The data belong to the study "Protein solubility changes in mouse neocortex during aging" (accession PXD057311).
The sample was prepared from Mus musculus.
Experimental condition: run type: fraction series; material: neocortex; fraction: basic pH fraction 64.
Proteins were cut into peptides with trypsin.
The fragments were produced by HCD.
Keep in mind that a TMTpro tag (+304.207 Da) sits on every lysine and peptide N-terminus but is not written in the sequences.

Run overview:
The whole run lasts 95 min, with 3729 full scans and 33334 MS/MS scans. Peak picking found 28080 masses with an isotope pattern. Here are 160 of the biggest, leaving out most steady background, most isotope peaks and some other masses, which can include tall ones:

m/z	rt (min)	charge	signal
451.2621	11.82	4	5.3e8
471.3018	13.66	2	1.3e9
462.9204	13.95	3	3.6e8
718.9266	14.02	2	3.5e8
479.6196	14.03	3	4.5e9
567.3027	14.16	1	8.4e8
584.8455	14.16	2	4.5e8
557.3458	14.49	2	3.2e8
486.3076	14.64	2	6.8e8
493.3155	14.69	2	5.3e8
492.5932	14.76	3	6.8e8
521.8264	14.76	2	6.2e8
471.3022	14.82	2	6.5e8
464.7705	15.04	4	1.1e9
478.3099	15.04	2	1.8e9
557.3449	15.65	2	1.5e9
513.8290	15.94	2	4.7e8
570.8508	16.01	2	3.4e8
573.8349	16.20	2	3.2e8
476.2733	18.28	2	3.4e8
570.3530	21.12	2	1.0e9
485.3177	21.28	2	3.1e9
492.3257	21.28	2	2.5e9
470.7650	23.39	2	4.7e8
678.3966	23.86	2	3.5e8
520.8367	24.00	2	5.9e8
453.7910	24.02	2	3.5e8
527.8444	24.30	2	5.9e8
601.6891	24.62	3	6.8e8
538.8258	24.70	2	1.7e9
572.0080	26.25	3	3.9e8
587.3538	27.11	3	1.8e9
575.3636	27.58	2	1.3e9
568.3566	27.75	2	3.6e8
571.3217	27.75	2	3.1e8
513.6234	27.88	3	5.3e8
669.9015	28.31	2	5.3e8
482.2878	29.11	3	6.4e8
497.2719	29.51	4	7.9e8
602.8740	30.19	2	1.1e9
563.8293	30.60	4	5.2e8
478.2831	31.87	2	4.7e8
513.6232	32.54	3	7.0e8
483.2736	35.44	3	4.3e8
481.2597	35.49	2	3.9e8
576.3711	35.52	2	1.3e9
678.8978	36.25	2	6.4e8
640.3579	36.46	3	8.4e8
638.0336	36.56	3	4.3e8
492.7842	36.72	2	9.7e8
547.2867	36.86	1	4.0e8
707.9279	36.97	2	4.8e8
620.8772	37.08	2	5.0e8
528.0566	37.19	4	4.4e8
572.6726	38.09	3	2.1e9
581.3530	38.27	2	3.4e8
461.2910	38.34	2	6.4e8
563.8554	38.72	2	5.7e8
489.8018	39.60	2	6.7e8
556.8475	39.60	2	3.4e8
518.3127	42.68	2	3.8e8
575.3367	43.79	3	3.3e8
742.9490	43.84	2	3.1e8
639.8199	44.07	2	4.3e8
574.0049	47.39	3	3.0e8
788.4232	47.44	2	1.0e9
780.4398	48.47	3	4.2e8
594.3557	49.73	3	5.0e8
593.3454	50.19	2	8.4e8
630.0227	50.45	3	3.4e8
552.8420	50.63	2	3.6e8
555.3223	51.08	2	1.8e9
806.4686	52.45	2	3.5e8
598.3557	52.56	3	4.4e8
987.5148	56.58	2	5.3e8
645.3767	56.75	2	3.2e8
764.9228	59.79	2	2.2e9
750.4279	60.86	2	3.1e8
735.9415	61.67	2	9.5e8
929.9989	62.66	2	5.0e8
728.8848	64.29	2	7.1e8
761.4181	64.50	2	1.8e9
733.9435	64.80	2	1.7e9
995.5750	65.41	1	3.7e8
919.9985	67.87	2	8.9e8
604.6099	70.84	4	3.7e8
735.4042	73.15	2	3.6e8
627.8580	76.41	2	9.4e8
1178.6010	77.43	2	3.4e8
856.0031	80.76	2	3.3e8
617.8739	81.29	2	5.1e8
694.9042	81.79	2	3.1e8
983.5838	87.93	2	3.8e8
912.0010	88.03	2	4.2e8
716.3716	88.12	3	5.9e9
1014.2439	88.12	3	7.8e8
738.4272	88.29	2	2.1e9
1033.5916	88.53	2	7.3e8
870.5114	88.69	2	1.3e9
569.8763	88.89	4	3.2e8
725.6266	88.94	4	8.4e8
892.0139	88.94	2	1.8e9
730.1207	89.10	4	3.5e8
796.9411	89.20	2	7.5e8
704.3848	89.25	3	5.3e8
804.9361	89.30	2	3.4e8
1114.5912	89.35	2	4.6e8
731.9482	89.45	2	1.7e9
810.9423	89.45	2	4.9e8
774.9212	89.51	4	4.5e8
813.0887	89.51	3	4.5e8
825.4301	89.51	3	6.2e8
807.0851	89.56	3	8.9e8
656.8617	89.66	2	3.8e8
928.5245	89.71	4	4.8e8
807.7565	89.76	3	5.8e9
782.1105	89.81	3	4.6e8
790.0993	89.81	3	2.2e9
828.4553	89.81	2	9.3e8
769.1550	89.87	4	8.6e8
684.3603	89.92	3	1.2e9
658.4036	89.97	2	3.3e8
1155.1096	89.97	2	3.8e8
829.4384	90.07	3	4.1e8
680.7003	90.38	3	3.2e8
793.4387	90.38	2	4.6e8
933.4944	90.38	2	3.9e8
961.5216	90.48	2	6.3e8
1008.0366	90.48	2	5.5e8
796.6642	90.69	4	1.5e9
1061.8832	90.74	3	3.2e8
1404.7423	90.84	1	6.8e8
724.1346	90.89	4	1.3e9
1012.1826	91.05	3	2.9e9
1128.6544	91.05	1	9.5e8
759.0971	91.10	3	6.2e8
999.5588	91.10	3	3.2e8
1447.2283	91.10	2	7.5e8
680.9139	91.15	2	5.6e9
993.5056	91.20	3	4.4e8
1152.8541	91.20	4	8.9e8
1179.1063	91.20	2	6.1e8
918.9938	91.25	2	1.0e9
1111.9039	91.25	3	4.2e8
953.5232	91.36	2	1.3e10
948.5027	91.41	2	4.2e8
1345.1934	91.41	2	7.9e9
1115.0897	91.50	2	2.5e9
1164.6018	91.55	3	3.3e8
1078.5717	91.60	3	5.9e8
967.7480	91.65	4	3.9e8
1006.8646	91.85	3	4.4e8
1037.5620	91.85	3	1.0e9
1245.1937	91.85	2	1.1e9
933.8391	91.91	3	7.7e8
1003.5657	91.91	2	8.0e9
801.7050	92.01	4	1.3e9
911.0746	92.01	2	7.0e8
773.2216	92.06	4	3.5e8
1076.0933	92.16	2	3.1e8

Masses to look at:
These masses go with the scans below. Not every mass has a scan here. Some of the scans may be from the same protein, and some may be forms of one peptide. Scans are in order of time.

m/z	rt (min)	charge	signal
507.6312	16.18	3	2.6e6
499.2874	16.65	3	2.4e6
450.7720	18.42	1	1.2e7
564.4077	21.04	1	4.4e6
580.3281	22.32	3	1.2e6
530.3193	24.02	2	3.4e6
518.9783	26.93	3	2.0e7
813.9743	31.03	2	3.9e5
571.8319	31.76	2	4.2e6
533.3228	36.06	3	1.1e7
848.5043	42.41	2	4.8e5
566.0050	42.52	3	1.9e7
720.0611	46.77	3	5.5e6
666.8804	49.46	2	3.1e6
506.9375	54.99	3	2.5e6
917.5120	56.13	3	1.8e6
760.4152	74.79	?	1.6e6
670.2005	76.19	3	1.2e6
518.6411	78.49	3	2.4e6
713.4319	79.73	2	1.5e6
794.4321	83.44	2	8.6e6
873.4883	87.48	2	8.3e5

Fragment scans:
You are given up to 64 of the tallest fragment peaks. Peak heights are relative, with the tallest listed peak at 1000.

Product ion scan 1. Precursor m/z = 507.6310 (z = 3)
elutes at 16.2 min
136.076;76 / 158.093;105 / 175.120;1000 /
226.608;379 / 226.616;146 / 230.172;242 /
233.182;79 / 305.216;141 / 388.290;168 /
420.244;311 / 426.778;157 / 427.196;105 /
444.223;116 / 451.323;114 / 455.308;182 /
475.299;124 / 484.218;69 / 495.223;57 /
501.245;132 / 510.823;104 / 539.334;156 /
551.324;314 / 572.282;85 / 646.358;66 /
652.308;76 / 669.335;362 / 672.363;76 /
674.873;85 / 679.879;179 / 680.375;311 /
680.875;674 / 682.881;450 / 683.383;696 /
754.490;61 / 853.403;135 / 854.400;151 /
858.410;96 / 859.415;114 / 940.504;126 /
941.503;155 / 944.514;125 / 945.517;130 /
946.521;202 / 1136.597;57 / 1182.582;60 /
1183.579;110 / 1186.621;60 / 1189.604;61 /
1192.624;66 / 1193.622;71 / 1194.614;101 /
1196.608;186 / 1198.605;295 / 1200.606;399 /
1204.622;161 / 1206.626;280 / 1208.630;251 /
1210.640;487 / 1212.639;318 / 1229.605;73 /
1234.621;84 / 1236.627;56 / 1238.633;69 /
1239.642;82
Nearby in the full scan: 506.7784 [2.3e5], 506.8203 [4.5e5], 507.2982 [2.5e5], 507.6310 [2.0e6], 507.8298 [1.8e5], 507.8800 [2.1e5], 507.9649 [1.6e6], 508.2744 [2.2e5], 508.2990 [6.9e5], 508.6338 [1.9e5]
Call: DKPAGPGDR 99%
Explained peaks: y1 (175.120) | y4 (444.223) | y5 (501.245) | y6 (572.282) | y7 (669.335) | y8(2+) (551.324) | b1 (420.244) | b2(2+) (426.778) | b4(2+) (510.823) | b5(2+) (539.334) | y1-17 (158.093) | y4-17 (427.196) | y5-17 (484.218) | y7-17 (652.308) | internal-PAGPGD (495.223) | whole tag (305.216)

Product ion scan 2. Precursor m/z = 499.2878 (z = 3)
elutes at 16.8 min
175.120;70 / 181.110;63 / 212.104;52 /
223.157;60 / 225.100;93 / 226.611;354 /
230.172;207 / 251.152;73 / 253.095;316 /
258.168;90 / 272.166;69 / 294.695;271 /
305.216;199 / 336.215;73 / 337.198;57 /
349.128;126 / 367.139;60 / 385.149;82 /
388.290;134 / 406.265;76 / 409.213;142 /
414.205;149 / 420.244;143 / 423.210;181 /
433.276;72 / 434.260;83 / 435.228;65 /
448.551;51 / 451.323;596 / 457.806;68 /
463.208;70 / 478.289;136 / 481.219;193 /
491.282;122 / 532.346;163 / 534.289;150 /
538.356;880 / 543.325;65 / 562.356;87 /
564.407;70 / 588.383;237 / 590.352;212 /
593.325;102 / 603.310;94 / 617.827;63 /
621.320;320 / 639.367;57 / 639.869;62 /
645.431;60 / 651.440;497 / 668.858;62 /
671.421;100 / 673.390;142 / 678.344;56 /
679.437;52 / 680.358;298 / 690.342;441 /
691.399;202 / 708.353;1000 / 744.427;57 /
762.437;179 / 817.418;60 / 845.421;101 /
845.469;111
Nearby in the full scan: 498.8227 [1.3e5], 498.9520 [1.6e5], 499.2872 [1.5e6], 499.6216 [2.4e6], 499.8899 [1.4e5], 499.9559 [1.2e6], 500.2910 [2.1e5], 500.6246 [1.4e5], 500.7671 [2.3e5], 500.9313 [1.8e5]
Call: DNSSHLSK 99%
Explained peaks: y1 (451.323) | y2 (538.356) | y3 (651.440) | b1 (420.244) | b2 (534.289) | b3 (621.320) | b4 (708.353) | b5 (845.421) | b5(2+) (423.210) | b3-18 (603.310) | b4-18 (690.342) | b5-18(2+) (414.205) | a3 (593.325) | a4 (680.358) | a5 (817.418) | internal-HL-28 (223.157) | internal-SH (225.100) | internal-HL (251.152) | whole tag (305.216)

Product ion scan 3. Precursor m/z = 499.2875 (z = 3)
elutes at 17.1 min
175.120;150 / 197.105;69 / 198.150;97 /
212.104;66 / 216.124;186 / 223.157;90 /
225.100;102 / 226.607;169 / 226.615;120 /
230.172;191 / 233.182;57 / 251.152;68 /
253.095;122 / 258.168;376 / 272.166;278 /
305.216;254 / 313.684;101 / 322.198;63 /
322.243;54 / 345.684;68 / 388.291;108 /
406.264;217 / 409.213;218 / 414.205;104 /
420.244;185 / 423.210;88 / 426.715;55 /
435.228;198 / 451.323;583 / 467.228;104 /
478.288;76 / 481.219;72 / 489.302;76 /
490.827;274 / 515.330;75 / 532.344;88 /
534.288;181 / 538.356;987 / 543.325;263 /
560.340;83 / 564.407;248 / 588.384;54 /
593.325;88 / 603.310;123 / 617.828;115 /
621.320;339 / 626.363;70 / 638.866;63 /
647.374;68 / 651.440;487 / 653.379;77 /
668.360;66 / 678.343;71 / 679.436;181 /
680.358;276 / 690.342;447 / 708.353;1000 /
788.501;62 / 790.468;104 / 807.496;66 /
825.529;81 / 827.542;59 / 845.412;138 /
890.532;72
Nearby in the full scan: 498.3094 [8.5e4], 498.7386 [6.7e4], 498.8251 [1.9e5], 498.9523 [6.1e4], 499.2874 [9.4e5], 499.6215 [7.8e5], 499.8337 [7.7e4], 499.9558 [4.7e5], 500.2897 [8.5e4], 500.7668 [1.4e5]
The same precursor as scan 2 and at about the same time. Shared peaks include scan 2's b2, b3, b4, b5, b5(2+), y1, y2 and y3.
Call: DNSSHLSK 99%
Explained peaks: y1 (451.323) | y2 (538.356) | y3 (651.440) | y4 (788.501) | b1 (420.244) | b2 (534.288) | b3 (621.320) | b4 (708.353) | b5 (845.412) | b5(2+) (423.210) | b3-18 (603.310) | b4-18 (690.342) | b5-18(2+) (414.205) | a3 (593.325) | a4 (680.358) | internal-SH-28 (197.105) | internal-HL-28 (223.157) | internal-SH (225.100) | internal-HL (251.152) | whole tag (305.216)

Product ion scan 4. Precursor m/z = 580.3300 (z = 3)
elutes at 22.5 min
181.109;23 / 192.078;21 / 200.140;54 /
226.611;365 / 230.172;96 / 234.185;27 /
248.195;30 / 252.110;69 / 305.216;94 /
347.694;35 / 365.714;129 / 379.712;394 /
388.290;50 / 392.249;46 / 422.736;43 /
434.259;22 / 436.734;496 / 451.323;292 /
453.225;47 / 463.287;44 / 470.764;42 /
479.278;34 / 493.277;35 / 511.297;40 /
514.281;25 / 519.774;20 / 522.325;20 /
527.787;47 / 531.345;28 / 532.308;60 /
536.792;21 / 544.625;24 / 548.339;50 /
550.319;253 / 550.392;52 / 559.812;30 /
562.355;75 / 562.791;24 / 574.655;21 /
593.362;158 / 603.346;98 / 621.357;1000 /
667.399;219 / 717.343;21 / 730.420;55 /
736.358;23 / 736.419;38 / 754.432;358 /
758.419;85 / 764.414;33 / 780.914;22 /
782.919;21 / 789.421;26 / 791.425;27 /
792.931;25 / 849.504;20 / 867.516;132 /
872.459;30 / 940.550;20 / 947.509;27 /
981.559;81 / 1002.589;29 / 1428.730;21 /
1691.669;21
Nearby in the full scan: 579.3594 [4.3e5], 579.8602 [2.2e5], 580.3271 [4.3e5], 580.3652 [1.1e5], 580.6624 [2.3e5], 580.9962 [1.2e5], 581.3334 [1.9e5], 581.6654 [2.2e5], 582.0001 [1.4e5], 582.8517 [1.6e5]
Call: SASAHNLSSEK 99%
Explained peaks: y1 (451.323) | y3 (667.399) | y4 (754.432) | y5 (867.516) | y5(2+) (434.259) | y6 (981.559) | y7(2+) (559.812) | b1 (392.249) | b2 (463.287) | b3 (550.319) | b4 (621.357) | b5 (758.419) | b5(2+) (379.712) | b6 (872.459) | b6(2+) (436.734) | b7(2+) (493.277) | b8(2+) (536.792) | y2-18 (562.355) | y4-18 (736.419) | y5-18 (849.504) | b3-18 (532.308) | b4-18 (603.346) | b8-18(2+) (527.787) | a3 (522.325) | a4 (593.362) | a5 (730.420) | precursor-17(3+) (574.655) | internal-HN (252.110) | whole tag (305.216)

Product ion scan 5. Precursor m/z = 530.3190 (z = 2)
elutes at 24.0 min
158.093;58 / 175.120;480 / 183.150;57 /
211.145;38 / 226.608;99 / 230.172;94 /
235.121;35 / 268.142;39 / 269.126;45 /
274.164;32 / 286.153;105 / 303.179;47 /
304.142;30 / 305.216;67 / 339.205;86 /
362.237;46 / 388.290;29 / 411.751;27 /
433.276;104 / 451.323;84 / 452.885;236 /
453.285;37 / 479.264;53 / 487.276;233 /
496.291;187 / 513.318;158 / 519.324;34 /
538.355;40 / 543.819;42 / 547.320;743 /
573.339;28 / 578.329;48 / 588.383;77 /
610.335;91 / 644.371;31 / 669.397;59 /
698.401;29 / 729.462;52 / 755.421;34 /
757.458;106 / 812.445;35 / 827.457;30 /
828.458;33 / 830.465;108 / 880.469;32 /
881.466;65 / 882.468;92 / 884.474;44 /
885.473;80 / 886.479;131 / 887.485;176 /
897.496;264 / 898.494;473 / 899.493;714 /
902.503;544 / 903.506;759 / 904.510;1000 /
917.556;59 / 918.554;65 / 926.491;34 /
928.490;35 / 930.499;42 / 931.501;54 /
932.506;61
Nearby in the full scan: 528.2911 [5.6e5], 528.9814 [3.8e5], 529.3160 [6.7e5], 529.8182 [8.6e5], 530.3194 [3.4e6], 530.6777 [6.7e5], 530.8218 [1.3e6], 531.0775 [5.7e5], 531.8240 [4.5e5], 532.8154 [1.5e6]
Call: GANPLQR 99%
Explained peaks: y1 (175.120) | y2 (303.179) | y4 (513.318) | y6 (698.401) | b1 (362.237) | b2 (433.276) | b3 (547.320) | b4 (644.371) | b5 (757.458) | y1-17 (158.093) | y2-17 (286.153) | y4-17 (496.291) | y5-17 (610.335) | a3 (519.324) | a5 (729.462) | internal-PLQ (339.205) | whole tag (305.216)

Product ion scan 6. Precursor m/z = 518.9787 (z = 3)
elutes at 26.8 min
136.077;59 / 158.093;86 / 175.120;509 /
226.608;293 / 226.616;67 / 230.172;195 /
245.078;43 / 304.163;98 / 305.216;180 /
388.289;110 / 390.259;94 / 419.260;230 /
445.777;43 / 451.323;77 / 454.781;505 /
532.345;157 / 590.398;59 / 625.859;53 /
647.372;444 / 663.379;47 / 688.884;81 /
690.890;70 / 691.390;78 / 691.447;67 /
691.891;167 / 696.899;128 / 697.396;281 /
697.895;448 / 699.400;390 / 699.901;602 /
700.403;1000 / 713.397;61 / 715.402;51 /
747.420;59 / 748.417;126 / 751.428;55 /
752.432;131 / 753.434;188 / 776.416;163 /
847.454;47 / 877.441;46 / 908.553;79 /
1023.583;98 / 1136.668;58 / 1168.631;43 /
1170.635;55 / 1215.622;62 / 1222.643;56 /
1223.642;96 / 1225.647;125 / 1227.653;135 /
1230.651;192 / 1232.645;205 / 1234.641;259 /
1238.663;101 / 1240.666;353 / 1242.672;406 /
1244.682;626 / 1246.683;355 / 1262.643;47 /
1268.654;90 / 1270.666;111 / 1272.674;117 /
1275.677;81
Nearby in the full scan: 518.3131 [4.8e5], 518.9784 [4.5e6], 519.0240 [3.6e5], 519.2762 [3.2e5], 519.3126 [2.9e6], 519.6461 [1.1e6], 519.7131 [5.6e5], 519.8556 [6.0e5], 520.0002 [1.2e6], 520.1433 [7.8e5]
Call: NIDEATKR 99%
Explained peaks: y1 (175.120) | y4(2+) (390.259) | y5 (908.553) | y5(2+) (454.781) | y6 (1023.583) | y7 (1136.668) | b1 (419.260) | b2 (532.345) | b3 (647.372) | b4 (776.416) | b5 (847.454) | y1-17 (158.093) | y2-17 (590.398) | y3-17 (691.447) | y5-18(2+) (445.777) | a4 (748.417) | whole tag (305.216)

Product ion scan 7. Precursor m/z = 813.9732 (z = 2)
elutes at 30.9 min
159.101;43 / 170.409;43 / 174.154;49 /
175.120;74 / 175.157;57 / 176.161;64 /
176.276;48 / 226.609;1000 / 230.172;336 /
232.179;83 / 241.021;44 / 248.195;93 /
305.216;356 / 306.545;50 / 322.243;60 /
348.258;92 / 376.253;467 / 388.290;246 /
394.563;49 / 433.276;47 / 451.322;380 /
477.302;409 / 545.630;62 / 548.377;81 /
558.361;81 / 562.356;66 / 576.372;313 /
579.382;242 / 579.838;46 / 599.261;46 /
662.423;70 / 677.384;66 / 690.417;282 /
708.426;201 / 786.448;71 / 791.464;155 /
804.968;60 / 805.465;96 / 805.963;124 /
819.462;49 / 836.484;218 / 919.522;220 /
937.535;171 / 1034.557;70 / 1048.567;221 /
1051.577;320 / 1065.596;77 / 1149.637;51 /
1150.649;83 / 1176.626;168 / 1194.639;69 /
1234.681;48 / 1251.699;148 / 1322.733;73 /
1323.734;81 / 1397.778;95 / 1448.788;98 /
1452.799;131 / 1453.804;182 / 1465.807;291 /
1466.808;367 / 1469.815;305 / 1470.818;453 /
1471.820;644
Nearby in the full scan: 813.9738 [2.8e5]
Call: ATVNTQEQK 99%
Explained peaks: y1 (451.322) | y2 (579.382) | y3 (708.426) | y4 (836.484) | y5 (937.535) | y6 (1051.577) | y7 (1150.649) | y8 (1251.699) | b1 (376.253) | b2 (477.302) | b3 (576.372) | b4 (690.417) | b5 (791.464) | b6 (919.522) | b7 (1048.567) | b8 (1176.626) | y2-17 (562.356) | y4-17 (819.462) | y6-17 (1034.557) | b3-18 (558.361) | a1 (348.258) | a3 (548.377) | a4 (662.423) | precursor-18(2+) (804.968) | precursor-17(2+) (805.465) | whole tag (305.216) | precursor-17(2+) isotope (805.963)

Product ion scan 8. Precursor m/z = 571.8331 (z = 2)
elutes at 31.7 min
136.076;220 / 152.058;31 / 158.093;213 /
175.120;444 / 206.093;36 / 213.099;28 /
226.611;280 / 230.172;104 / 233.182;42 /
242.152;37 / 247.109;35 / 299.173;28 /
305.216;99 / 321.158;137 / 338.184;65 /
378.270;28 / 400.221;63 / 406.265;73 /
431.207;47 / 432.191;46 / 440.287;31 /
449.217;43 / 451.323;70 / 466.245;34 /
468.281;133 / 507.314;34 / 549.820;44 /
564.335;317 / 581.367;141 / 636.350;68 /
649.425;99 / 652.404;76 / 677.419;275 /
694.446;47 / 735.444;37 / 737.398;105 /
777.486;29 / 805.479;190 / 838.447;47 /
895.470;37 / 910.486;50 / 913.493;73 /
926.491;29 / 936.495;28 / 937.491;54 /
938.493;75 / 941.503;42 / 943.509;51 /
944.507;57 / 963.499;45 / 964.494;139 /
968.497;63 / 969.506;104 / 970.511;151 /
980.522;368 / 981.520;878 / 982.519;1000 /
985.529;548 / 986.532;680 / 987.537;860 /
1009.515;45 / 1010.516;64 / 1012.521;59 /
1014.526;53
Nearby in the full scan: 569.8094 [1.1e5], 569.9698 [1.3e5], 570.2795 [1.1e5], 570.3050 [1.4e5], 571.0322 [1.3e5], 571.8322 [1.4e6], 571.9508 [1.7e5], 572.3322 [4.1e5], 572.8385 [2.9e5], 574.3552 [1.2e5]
Call: TTGLQYR 99%
Explained peaks: y1 (175.120) | y2 (338.184) | y3 (466.245) | y5 (636.350) | y6 (737.398) | b1 (406.265) | b2 (507.314) | b3 (564.335) | b4 (677.419) | b5 (805.479) | y1-17 (158.093) | y2-17 (321.158) | y3-17 (449.217) | a1 (378.270) | a4 (649.425) | a5 (777.486) | internal-GLQ (299.173) | internal-TGLQ (400.221) | Y immonium (136.076) | whole tag (305.216)

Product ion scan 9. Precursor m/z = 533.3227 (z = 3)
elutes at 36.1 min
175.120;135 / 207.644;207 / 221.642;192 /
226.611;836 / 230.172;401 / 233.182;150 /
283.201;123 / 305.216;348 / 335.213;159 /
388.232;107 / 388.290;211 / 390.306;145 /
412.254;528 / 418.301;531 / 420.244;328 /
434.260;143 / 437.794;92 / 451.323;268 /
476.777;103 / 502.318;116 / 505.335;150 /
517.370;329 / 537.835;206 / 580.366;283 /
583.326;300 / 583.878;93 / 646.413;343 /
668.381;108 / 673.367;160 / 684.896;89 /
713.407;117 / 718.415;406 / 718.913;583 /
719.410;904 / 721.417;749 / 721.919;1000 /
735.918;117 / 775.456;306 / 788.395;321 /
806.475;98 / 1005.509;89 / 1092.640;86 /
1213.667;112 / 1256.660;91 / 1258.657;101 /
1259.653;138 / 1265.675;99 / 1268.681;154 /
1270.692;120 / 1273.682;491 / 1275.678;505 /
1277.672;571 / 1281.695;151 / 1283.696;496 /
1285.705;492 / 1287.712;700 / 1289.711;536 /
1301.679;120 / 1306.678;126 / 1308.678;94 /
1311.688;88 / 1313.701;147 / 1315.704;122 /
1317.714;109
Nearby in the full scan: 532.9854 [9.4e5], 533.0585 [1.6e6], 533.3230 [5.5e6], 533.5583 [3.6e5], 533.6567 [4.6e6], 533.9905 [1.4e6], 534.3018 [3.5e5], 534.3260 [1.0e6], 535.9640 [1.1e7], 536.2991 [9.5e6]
Call: LVEESREK 99%
Explained peaks: y1 (451.323) | y2 (580.366) | y4(2+) (412.254) | y5(2+) (476.777) | b1 (418.301) | b2 (517.370) | b3 (646.413) | b4 (775.456) | y4-17 (806.475) | a1 (390.306) | whole tag (305.216)

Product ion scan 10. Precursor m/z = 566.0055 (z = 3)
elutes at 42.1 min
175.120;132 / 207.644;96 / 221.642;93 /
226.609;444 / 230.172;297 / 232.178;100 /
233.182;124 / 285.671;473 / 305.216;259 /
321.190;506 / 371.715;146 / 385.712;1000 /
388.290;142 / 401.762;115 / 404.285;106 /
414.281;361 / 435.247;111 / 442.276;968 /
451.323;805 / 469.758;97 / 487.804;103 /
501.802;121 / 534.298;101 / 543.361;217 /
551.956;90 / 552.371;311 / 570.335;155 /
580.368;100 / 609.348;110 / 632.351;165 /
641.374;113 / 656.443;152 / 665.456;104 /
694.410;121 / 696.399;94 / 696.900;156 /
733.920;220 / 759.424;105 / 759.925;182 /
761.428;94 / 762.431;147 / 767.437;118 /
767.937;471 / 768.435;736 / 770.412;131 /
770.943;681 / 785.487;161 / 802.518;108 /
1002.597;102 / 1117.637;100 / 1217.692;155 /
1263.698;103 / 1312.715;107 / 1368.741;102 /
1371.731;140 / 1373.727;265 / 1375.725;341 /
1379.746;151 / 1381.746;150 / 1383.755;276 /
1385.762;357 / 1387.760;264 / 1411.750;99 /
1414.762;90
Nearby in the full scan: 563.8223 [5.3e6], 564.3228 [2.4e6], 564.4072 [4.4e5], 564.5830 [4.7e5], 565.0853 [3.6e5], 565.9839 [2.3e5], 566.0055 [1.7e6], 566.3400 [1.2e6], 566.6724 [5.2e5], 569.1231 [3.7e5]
Call: VRIEAENEK 90%
Explained peaks: y1 (451.323) | y2 (580.368) | y3 (694.410) | b1 (404.285) | b4 (802.518) | b4(2+) (401.762) | b6 (1002.597) | b6(2+) (501.802) | b2-17 (543.361) | b3-17 (656.443) | b4-17 (785.487) | whole tag (305.216)

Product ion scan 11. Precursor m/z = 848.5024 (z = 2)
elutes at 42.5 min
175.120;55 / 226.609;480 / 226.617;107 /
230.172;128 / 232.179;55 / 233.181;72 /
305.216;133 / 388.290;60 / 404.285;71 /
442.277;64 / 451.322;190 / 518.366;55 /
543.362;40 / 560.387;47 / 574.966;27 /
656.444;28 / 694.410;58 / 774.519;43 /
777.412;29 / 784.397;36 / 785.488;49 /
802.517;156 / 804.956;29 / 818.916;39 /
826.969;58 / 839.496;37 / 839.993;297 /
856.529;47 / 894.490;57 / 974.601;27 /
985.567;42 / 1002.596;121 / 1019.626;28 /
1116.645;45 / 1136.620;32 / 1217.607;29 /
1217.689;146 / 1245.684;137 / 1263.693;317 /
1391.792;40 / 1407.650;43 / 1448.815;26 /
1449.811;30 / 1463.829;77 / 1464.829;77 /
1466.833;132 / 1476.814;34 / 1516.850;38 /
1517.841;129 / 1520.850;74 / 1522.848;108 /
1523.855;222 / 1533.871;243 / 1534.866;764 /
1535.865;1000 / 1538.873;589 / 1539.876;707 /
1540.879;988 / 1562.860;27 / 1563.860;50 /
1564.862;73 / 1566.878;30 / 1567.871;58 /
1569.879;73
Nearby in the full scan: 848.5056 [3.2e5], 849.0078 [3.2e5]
The same neutral mass as scan 10, at another charge and at about the same time. Recurring here: that scan's b1, b4, b6, y1 and y3.
Call: VRIEAENEK 99%
Explained peaks: y1 (451.322) | y3 (694.410) | y5 (894.490) | y7 (1136.620) | b1 (404.285) | b2 (560.387) | b4 (802.517) | b6 (1002.596) | b7 (1116.645) | b8 (1245.684) | b2-17 (543.362) | b3-17 (656.444) | b4-17 (785.488) | b5-17 (856.529) | b6-17 (985.567) | a4 (774.519) | a6 (974.601) | a8 (1217.689) | precursor-18(2+) (839.496) | precursor-17(2+) (839.993) | whole tag (305.216)

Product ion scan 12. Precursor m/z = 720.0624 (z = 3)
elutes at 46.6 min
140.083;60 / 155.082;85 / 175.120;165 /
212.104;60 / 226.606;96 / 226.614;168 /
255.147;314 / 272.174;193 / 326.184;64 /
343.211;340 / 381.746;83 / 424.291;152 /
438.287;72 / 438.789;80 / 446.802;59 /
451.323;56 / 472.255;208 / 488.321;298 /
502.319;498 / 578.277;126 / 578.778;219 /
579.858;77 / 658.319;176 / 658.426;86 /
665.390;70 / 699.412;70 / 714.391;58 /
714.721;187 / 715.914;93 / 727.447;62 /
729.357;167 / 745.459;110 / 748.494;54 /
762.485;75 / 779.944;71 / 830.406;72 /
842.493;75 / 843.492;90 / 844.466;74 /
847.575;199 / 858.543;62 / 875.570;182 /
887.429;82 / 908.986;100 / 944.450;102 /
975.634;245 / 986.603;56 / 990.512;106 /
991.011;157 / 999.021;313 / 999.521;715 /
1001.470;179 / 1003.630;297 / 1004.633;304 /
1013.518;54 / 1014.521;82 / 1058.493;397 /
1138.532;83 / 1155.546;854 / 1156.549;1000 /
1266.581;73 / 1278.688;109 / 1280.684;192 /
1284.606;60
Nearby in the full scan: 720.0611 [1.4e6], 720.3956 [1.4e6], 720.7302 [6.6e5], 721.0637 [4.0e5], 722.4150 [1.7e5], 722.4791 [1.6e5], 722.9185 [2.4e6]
Call: RTLSLQPGGGGTAGEEAPR 99%
Explained peaks: y1 (175.120) | y2 (272.174) | y3 (343.211) | y4 (472.255) | y6 (658.319) | y7 (729.357) | y8 (830.406) | y9 (887.429) | y10 (944.450) | y11 (1001.470) | y12 (1058.493) | y13 (1155.546) | y13(2+) (578.277) | b4 (762.485) | b4(2+) (381.746) | b5 (875.570) | b5(2+) (438.287) | b6 (1003.630) | b6(2+) (502.319) | y2-17 (255.147) | y3-17 (326.184) | y14-17 (1266.581) | b3-17 (658.426) | b4-17 (745.459) | b5-17 (858.543) | b6-17 (986.603) | a5 (847.575) | a6 (975.634) | precursor-17(3+) (714.391) | internal-PG (155.082) | internal-PGG (212.104) | b5(2+) isotope (438.789) | b6 isotope (1004.633) | y13 isotope (1156.549)

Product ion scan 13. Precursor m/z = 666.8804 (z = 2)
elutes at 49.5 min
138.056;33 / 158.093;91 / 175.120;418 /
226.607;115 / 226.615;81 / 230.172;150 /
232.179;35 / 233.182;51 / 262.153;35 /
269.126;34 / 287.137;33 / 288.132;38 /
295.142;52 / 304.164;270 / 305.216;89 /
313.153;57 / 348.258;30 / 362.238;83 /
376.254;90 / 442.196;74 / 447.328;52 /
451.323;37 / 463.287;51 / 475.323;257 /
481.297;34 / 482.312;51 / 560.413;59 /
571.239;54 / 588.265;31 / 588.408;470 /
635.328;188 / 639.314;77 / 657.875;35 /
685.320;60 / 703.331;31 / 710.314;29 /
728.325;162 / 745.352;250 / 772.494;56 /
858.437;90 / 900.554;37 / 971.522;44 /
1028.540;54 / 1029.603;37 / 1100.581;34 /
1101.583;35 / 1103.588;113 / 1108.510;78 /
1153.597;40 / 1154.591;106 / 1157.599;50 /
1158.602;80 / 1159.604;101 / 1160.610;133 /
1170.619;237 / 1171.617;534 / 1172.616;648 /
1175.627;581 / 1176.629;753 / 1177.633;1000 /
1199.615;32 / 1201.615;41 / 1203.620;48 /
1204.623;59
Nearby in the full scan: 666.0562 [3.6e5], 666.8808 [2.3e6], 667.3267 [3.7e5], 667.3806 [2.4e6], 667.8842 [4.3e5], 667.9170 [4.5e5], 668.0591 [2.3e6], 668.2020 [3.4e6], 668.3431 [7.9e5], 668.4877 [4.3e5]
Call: GLLPSQEER 99%
Explained peaks: y1 (175.120) | y2 (304.164) | y6 (745.352) | y7 (858.437) | y8 (971.522) | b1 (362.238) | b2 (475.323) | b3 (588.408) | b5 (772.494) | b6 (900.554) | b7 (1029.603) | y1-17 (158.093) | y2-17 (287.137) | y6-17 (728.325) | a2 (447.328) | a3 (560.413) | precursor-18(2+) (657.875) | internal-PSQ-18 (295.142) | internal-PSQ (313.153) | internal-PSQE (442.196) | internal-PSQEE (571.239) | whole tag (305.216)

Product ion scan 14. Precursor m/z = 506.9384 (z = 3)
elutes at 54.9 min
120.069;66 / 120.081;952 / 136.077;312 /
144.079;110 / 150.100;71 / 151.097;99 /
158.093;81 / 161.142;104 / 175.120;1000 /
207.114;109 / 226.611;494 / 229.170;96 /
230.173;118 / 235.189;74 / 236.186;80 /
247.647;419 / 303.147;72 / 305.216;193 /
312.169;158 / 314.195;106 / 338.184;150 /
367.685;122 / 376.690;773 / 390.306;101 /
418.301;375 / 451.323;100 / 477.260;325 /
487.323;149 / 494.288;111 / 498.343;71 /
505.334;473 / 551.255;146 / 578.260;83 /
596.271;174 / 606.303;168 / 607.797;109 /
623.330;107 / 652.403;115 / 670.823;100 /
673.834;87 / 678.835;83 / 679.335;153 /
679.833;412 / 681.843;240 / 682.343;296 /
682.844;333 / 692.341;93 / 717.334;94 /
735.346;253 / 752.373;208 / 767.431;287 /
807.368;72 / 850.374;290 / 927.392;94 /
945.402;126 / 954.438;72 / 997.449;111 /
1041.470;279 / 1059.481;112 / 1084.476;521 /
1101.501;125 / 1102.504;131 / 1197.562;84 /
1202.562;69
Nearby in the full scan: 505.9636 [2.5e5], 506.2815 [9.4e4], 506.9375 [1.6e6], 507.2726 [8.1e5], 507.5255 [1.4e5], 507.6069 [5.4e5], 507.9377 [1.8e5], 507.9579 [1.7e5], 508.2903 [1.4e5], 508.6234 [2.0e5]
Call: LSFDEEYRR 99%
Explained peaks: y1 (175.120) | y3 (494.288) | y3(2+) (247.647) | y4 (623.330) | y4(2+) (312.169) | y5 (752.373) | y5(2+) (376.690) | y8 (1101.501) | y8(2+) (551.255) | b1 (418.301) | b2 (505.334) | b3 (652.403) | b4 (767.431) | y1-17 (158.093) | y2-17 (314.195) | y3-17 (477.260) | y4-17 (606.303) | y5-17 (735.346) | y5-18(2+) (367.685) | y6-17 (850.374) | y7-17 (997.449) | y8-17 (1084.476) | b2-18 (487.323) | a1 (390.306) | internal-EEYR (578.260) | F immonium (120.081) | Y immonium (136.077) | whole tag (305.216) | y8 isotope (1102.504)

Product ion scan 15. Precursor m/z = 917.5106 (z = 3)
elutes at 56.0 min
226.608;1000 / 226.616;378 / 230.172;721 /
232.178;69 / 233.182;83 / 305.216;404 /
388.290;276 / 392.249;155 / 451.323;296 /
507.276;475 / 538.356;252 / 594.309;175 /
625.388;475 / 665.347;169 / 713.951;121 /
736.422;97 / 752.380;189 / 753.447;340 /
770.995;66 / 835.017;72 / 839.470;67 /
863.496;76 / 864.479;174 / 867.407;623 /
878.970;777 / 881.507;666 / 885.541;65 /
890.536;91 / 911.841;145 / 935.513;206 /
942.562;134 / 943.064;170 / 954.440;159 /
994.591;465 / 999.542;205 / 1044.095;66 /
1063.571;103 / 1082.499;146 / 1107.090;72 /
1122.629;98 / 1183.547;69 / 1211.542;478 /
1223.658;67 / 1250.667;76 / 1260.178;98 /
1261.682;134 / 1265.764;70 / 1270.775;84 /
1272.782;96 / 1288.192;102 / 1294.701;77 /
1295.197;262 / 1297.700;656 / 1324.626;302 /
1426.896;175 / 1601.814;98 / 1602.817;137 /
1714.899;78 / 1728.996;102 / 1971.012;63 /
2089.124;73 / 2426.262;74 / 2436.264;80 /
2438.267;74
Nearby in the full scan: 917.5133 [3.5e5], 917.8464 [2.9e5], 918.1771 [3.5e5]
Call: SDSASDSQEIKIQQSSK 99%
Explained peaks: y1 (451.323) | y2 (538.356) | y3 (625.388) | y4 (753.447) | y5 (881.507) | y6 (994.591) | y7 (1426.896) | y7(2+) (713.951) | y9(2+) (835.017) | y11(2+) (942.562) | y15(2+) (1122.629) | b1 (392.249) | b2 (507.276) | b3 (594.309) | b4 (665.347) | b5 (752.380) | b6 (867.407) | b7 (954.440) | b8 (1082.499) | b9 (1211.542) | b10 (1324.626) | b11(2+) (878.970) | b12(2+) (935.513) | b13(2+) (999.542) | b14(2+) (1063.571) | b15(2+) (1107.090) | y4-17 (736.422) | y5-18 (863.496) | y5-17 (864.479) | y10-17(2+) (890.536) | a9 (1183.547) | precursor-17(3+) (911.841) | whole tag (305.216) | y11(2+) isotope (943.064)

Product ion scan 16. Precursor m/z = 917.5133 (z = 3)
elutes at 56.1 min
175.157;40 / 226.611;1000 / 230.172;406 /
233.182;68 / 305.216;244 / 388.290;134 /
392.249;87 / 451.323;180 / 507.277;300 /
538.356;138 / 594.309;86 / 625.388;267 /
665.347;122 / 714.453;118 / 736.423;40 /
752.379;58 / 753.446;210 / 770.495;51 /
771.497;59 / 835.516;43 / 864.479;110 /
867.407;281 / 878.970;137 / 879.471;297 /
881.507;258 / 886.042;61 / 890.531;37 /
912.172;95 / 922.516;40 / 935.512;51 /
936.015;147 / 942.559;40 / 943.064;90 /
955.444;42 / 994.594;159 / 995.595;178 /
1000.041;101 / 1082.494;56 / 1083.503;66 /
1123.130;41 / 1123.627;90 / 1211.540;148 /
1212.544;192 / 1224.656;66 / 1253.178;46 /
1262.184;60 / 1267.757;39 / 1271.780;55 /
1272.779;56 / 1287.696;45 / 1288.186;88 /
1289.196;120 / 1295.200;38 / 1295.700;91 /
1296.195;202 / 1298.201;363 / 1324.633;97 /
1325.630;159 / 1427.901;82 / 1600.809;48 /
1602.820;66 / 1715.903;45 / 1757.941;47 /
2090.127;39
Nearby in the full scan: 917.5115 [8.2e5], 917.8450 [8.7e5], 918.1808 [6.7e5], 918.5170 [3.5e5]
Same precursor as scan 15 and at about the same time. Shared peaks include scan 15's b12(2+), y1, y2, y3, y4, y5, y6 and y11(2+).
Call: SDSASDSQEIKIQQSSK 99%
Explained peaks: y1 (451.323) | y2 (538.356) | y3 (625.388) | y4 (753.446) | y5 (881.507) | y6 (994.594) | y8(2+) (770.495) | y11(2+) (942.559) | b1 (392.249) | b2 (507.277) | b3 (594.309) | b4 (665.347) | b5 (752.379) | b6 (867.407) | b8 (1082.494) | b9 (1211.540) | b10 (1324.633) | b11(2+) (878.970) | b12(2+) (935.512) | y4-17 (736.423) | y5-17 (864.479) | y10-17(2+) (890.531) | whole tag (305.216) | y6 isotope (995.595) | b8 isotope (1083.503) | b9 isotope (1212.544)

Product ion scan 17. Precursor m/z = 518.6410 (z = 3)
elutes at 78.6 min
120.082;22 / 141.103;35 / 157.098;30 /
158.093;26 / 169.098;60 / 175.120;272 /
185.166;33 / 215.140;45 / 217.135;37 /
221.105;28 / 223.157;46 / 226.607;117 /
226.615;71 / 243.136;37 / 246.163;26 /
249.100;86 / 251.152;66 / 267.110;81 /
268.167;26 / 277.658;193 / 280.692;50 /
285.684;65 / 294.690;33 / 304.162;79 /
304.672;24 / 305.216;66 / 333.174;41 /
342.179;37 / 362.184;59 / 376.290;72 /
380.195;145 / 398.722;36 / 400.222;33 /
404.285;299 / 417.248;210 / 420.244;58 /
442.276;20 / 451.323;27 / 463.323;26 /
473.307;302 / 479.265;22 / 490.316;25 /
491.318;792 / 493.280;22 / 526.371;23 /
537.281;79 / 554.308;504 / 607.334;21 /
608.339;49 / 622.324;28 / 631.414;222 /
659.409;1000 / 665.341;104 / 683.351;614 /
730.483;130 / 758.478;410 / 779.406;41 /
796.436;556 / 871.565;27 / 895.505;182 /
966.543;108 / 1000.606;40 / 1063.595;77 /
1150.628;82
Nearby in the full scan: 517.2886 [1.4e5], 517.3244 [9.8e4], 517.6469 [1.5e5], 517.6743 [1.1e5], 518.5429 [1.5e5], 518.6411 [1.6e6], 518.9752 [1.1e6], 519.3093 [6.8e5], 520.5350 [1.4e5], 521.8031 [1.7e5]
Call: VSPAVIEHLER 99%
Explained peaks: y1 (175.120) | y2 (304.162) | y3 (417.248) | y4 (554.308) | y4(2+) (277.658) | y5 (683.351) | y5(2+) (342.179) | y6 (796.436) | y6(2+) (398.722) | y7 (895.505) | y8 (966.543) | y9 (1063.595) | y10 (1150.628) | b1 (404.285) | b2 (491.318) | b4 (659.409) | b5 (758.478) | b6 (871.565) | b7 (1000.606) | y1-17 (158.093) | y3-17 (400.222) | y4-17 (537.281) | y5-18 (665.341) | y5-18(2+) (333.174) | y6-17 (779.406) | b2-18 (473.307) | a1 (376.290) | a2 (463.323) | a4 (631.414) | a5 (730.483) | internal-PA-28 (141.103) | internal-PA (169.098) | internal-IE-28 (215.140) | internal-HL-28 (223.157) | internal-IE (243.136) | internal-EH-18 (249.100) | internal-HL (251.152) | internal-EH (267.110) | internal-PAV (268.167) | internal-IEH-18 (362.184) | internal-IEH (380.195) | internal-VIEH (479.265) | internal-IEHL (493.280) | whole tag (305.216)

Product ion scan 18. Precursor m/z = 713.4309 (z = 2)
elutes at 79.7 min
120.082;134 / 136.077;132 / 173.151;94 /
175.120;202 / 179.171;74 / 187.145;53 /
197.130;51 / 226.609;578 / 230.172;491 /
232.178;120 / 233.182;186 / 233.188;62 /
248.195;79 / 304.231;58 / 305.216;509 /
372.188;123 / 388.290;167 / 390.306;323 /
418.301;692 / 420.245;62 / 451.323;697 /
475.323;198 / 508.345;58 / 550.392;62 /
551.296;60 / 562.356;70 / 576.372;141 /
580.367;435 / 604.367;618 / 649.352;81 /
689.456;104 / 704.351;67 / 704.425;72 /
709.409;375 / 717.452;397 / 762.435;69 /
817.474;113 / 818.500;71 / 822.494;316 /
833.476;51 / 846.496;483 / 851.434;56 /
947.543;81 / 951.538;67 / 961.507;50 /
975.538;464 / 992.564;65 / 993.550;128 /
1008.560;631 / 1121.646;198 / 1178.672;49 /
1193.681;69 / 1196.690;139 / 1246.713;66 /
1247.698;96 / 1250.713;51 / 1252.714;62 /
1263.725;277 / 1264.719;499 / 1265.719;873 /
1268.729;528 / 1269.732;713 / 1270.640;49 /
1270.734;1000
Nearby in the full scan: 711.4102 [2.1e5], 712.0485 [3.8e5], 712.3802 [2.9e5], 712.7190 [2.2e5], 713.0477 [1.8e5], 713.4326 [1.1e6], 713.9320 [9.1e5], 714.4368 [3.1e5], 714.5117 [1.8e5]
Call: LGELEEK 99%
Explained peaks: y1 (451.323) | y2 (580.367) | y3 (709.409) | y4 (822.494) | y5 (951.538) | y6 (1008.560) | b1 (418.301) | b2 (475.323) | b3 (604.367) | b4 (717.452) | b5 (846.496) | b6 (975.538) | y2-18 (562.356) | a1 (390.306) | a3 (576.372) | a4 (689.456) | a5 (818.500) | a6 (947.543) | precursor-18(2+) (704.425) | whole tag (305.216)

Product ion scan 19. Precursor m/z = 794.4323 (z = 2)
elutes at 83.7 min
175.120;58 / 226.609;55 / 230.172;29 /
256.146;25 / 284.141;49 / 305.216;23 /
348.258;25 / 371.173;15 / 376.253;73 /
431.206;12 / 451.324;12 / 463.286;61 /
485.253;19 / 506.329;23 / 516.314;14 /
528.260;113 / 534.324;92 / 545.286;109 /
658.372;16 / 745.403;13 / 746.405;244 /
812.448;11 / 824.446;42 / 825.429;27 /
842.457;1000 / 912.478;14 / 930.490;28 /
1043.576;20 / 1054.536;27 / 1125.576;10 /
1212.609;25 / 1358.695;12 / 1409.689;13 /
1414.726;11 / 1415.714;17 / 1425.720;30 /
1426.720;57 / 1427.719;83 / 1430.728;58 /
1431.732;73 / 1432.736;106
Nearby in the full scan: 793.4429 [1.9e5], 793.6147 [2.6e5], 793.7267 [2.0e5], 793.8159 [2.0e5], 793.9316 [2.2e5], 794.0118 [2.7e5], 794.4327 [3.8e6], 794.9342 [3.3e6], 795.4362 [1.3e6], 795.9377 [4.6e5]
Call: ASAPDPSIPWSR 99%
Explained peaks: y1 (175.120) | y4 (545.286) | y5 (658.372) | y6 (745.403) | y7 (842.457) | y9 (1054.536) | y10 (1125.576) | y11 (1212.609) | b1 (376.253) | b2 (463.286) | b3 (534.324) | b5 (746.405) | b7 (930.490) | b8 (1043.576) | y3-17 (431.206) | y4-17 (528.260) | y7-18 (824.446) | y7-17 (825.429) | b3-18 (516.314) | b7-18 (912.478) | a1 (348.258) | a3 (506.329) | internal-PW-28 (256.146) | internal-PW (284.141) | internal-PWS (371.173) | whole tag (305.216)

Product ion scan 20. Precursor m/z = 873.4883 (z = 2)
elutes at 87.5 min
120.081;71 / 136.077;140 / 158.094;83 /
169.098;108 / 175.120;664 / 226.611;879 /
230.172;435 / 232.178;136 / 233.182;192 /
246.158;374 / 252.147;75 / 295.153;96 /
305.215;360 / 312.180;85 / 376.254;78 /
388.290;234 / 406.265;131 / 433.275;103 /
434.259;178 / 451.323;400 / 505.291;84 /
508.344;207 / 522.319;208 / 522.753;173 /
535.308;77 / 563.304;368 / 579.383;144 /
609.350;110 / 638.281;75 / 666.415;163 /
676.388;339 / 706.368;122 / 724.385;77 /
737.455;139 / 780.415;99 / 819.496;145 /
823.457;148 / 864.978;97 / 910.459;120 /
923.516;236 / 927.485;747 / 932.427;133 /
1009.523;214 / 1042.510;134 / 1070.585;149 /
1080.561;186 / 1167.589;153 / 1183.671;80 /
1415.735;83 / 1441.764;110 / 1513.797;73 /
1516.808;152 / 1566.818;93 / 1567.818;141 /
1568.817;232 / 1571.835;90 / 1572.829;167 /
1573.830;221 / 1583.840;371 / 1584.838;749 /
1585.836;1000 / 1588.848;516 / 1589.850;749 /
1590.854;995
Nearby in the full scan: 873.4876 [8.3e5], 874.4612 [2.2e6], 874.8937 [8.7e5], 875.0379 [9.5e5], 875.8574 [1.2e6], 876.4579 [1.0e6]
Call: EELFGEASAGK 99%
Explained peaks: y1 (451.323) | y2 (508.344) | y3 (579.383) | y4 (666.415) | y5 (737.455) | y7 (923.516) | y8 (1070.585) | y9 (1183.671) | b1 (434.259) | b2 (563.304) | b3 (676.388) | b4 (823.457) | b6 (1009.523) | b7 (1080.561) | b8 (1167.589) | a1 (406.265) | a2 (535.308) | precursor-17(2+) (864.978) | F immonium (120.081) | whole tag (305.215)

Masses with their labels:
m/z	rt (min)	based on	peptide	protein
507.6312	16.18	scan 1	DKPAGPGDR	Apc2
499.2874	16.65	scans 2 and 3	DNSSHLSK	Apc2
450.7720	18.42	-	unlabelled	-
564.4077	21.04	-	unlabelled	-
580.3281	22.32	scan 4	SASAHNLSSEK	Gpr158
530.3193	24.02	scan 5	GANPLQR	Clpb
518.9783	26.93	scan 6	NIDEATKR	Nmt2
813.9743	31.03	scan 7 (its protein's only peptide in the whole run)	ATVNTQEQK	Map2k3 (rests on one peptide)
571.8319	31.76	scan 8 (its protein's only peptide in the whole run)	TTGLQYR	Daglb (rests on one peptide)
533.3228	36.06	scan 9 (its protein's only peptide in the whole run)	LVEESREK	Rsu1 (rests on one peptide)
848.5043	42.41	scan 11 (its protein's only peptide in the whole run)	VRIEAENEK	Fmr1 (rests on one peptide)
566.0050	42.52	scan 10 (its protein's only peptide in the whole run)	VRIEAENEK	Fmr1 (rests on one peptide)
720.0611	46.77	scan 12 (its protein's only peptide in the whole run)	RTLSLQPGGGGTAGEEAPR	Adgrb2 (rests on one peptide)
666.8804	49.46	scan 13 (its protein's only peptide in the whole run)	GLLPSQEER	Ttc9 (rests on one peptide)
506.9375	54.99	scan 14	LSFDEEYRR	Apc2
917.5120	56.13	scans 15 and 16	SDSASDSQEIKIQQSSK	Nmt2
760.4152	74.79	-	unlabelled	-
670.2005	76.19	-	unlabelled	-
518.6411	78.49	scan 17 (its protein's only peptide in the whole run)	VSPAVIEHLER	Gatc (rests on one peptide)
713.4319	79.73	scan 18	LGELEEK	Stxbp5l
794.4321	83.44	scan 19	ASAPDPSIPWSR	Gpr158
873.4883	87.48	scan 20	EELFGEASAGK	Stxbp5l

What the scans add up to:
- Scans 1, 2, 3 and 14: 3 peptides of Adenomatous polyposis coli protein 2 (Apc2, Q9Z1K7). These scans cover residues 31-38, 414-422 and 1401-1409 of its 2274 residues.
- Scans 4 and 19: 2 peptides of Metabotropic glycine receptor (Gpr158, Q8C419). These scans cover residues 52-63 and 879-889 of its 1200 residues.
- Scans 6, 15 and 16: 2 peptides of Glycylpeptide N-tetradecanoyltransferase 2 (Nmt2, O70311). These scans cover residues 66-82 and 141-148 of its 529 residues.
- Scans 18 and 20: 2 peptides of Syntaxin-binding protein 5-like (Stxbp5l, Q5DQR4). These scans cover residues 1096-1106 and 1149-1155 of its 1185 residues.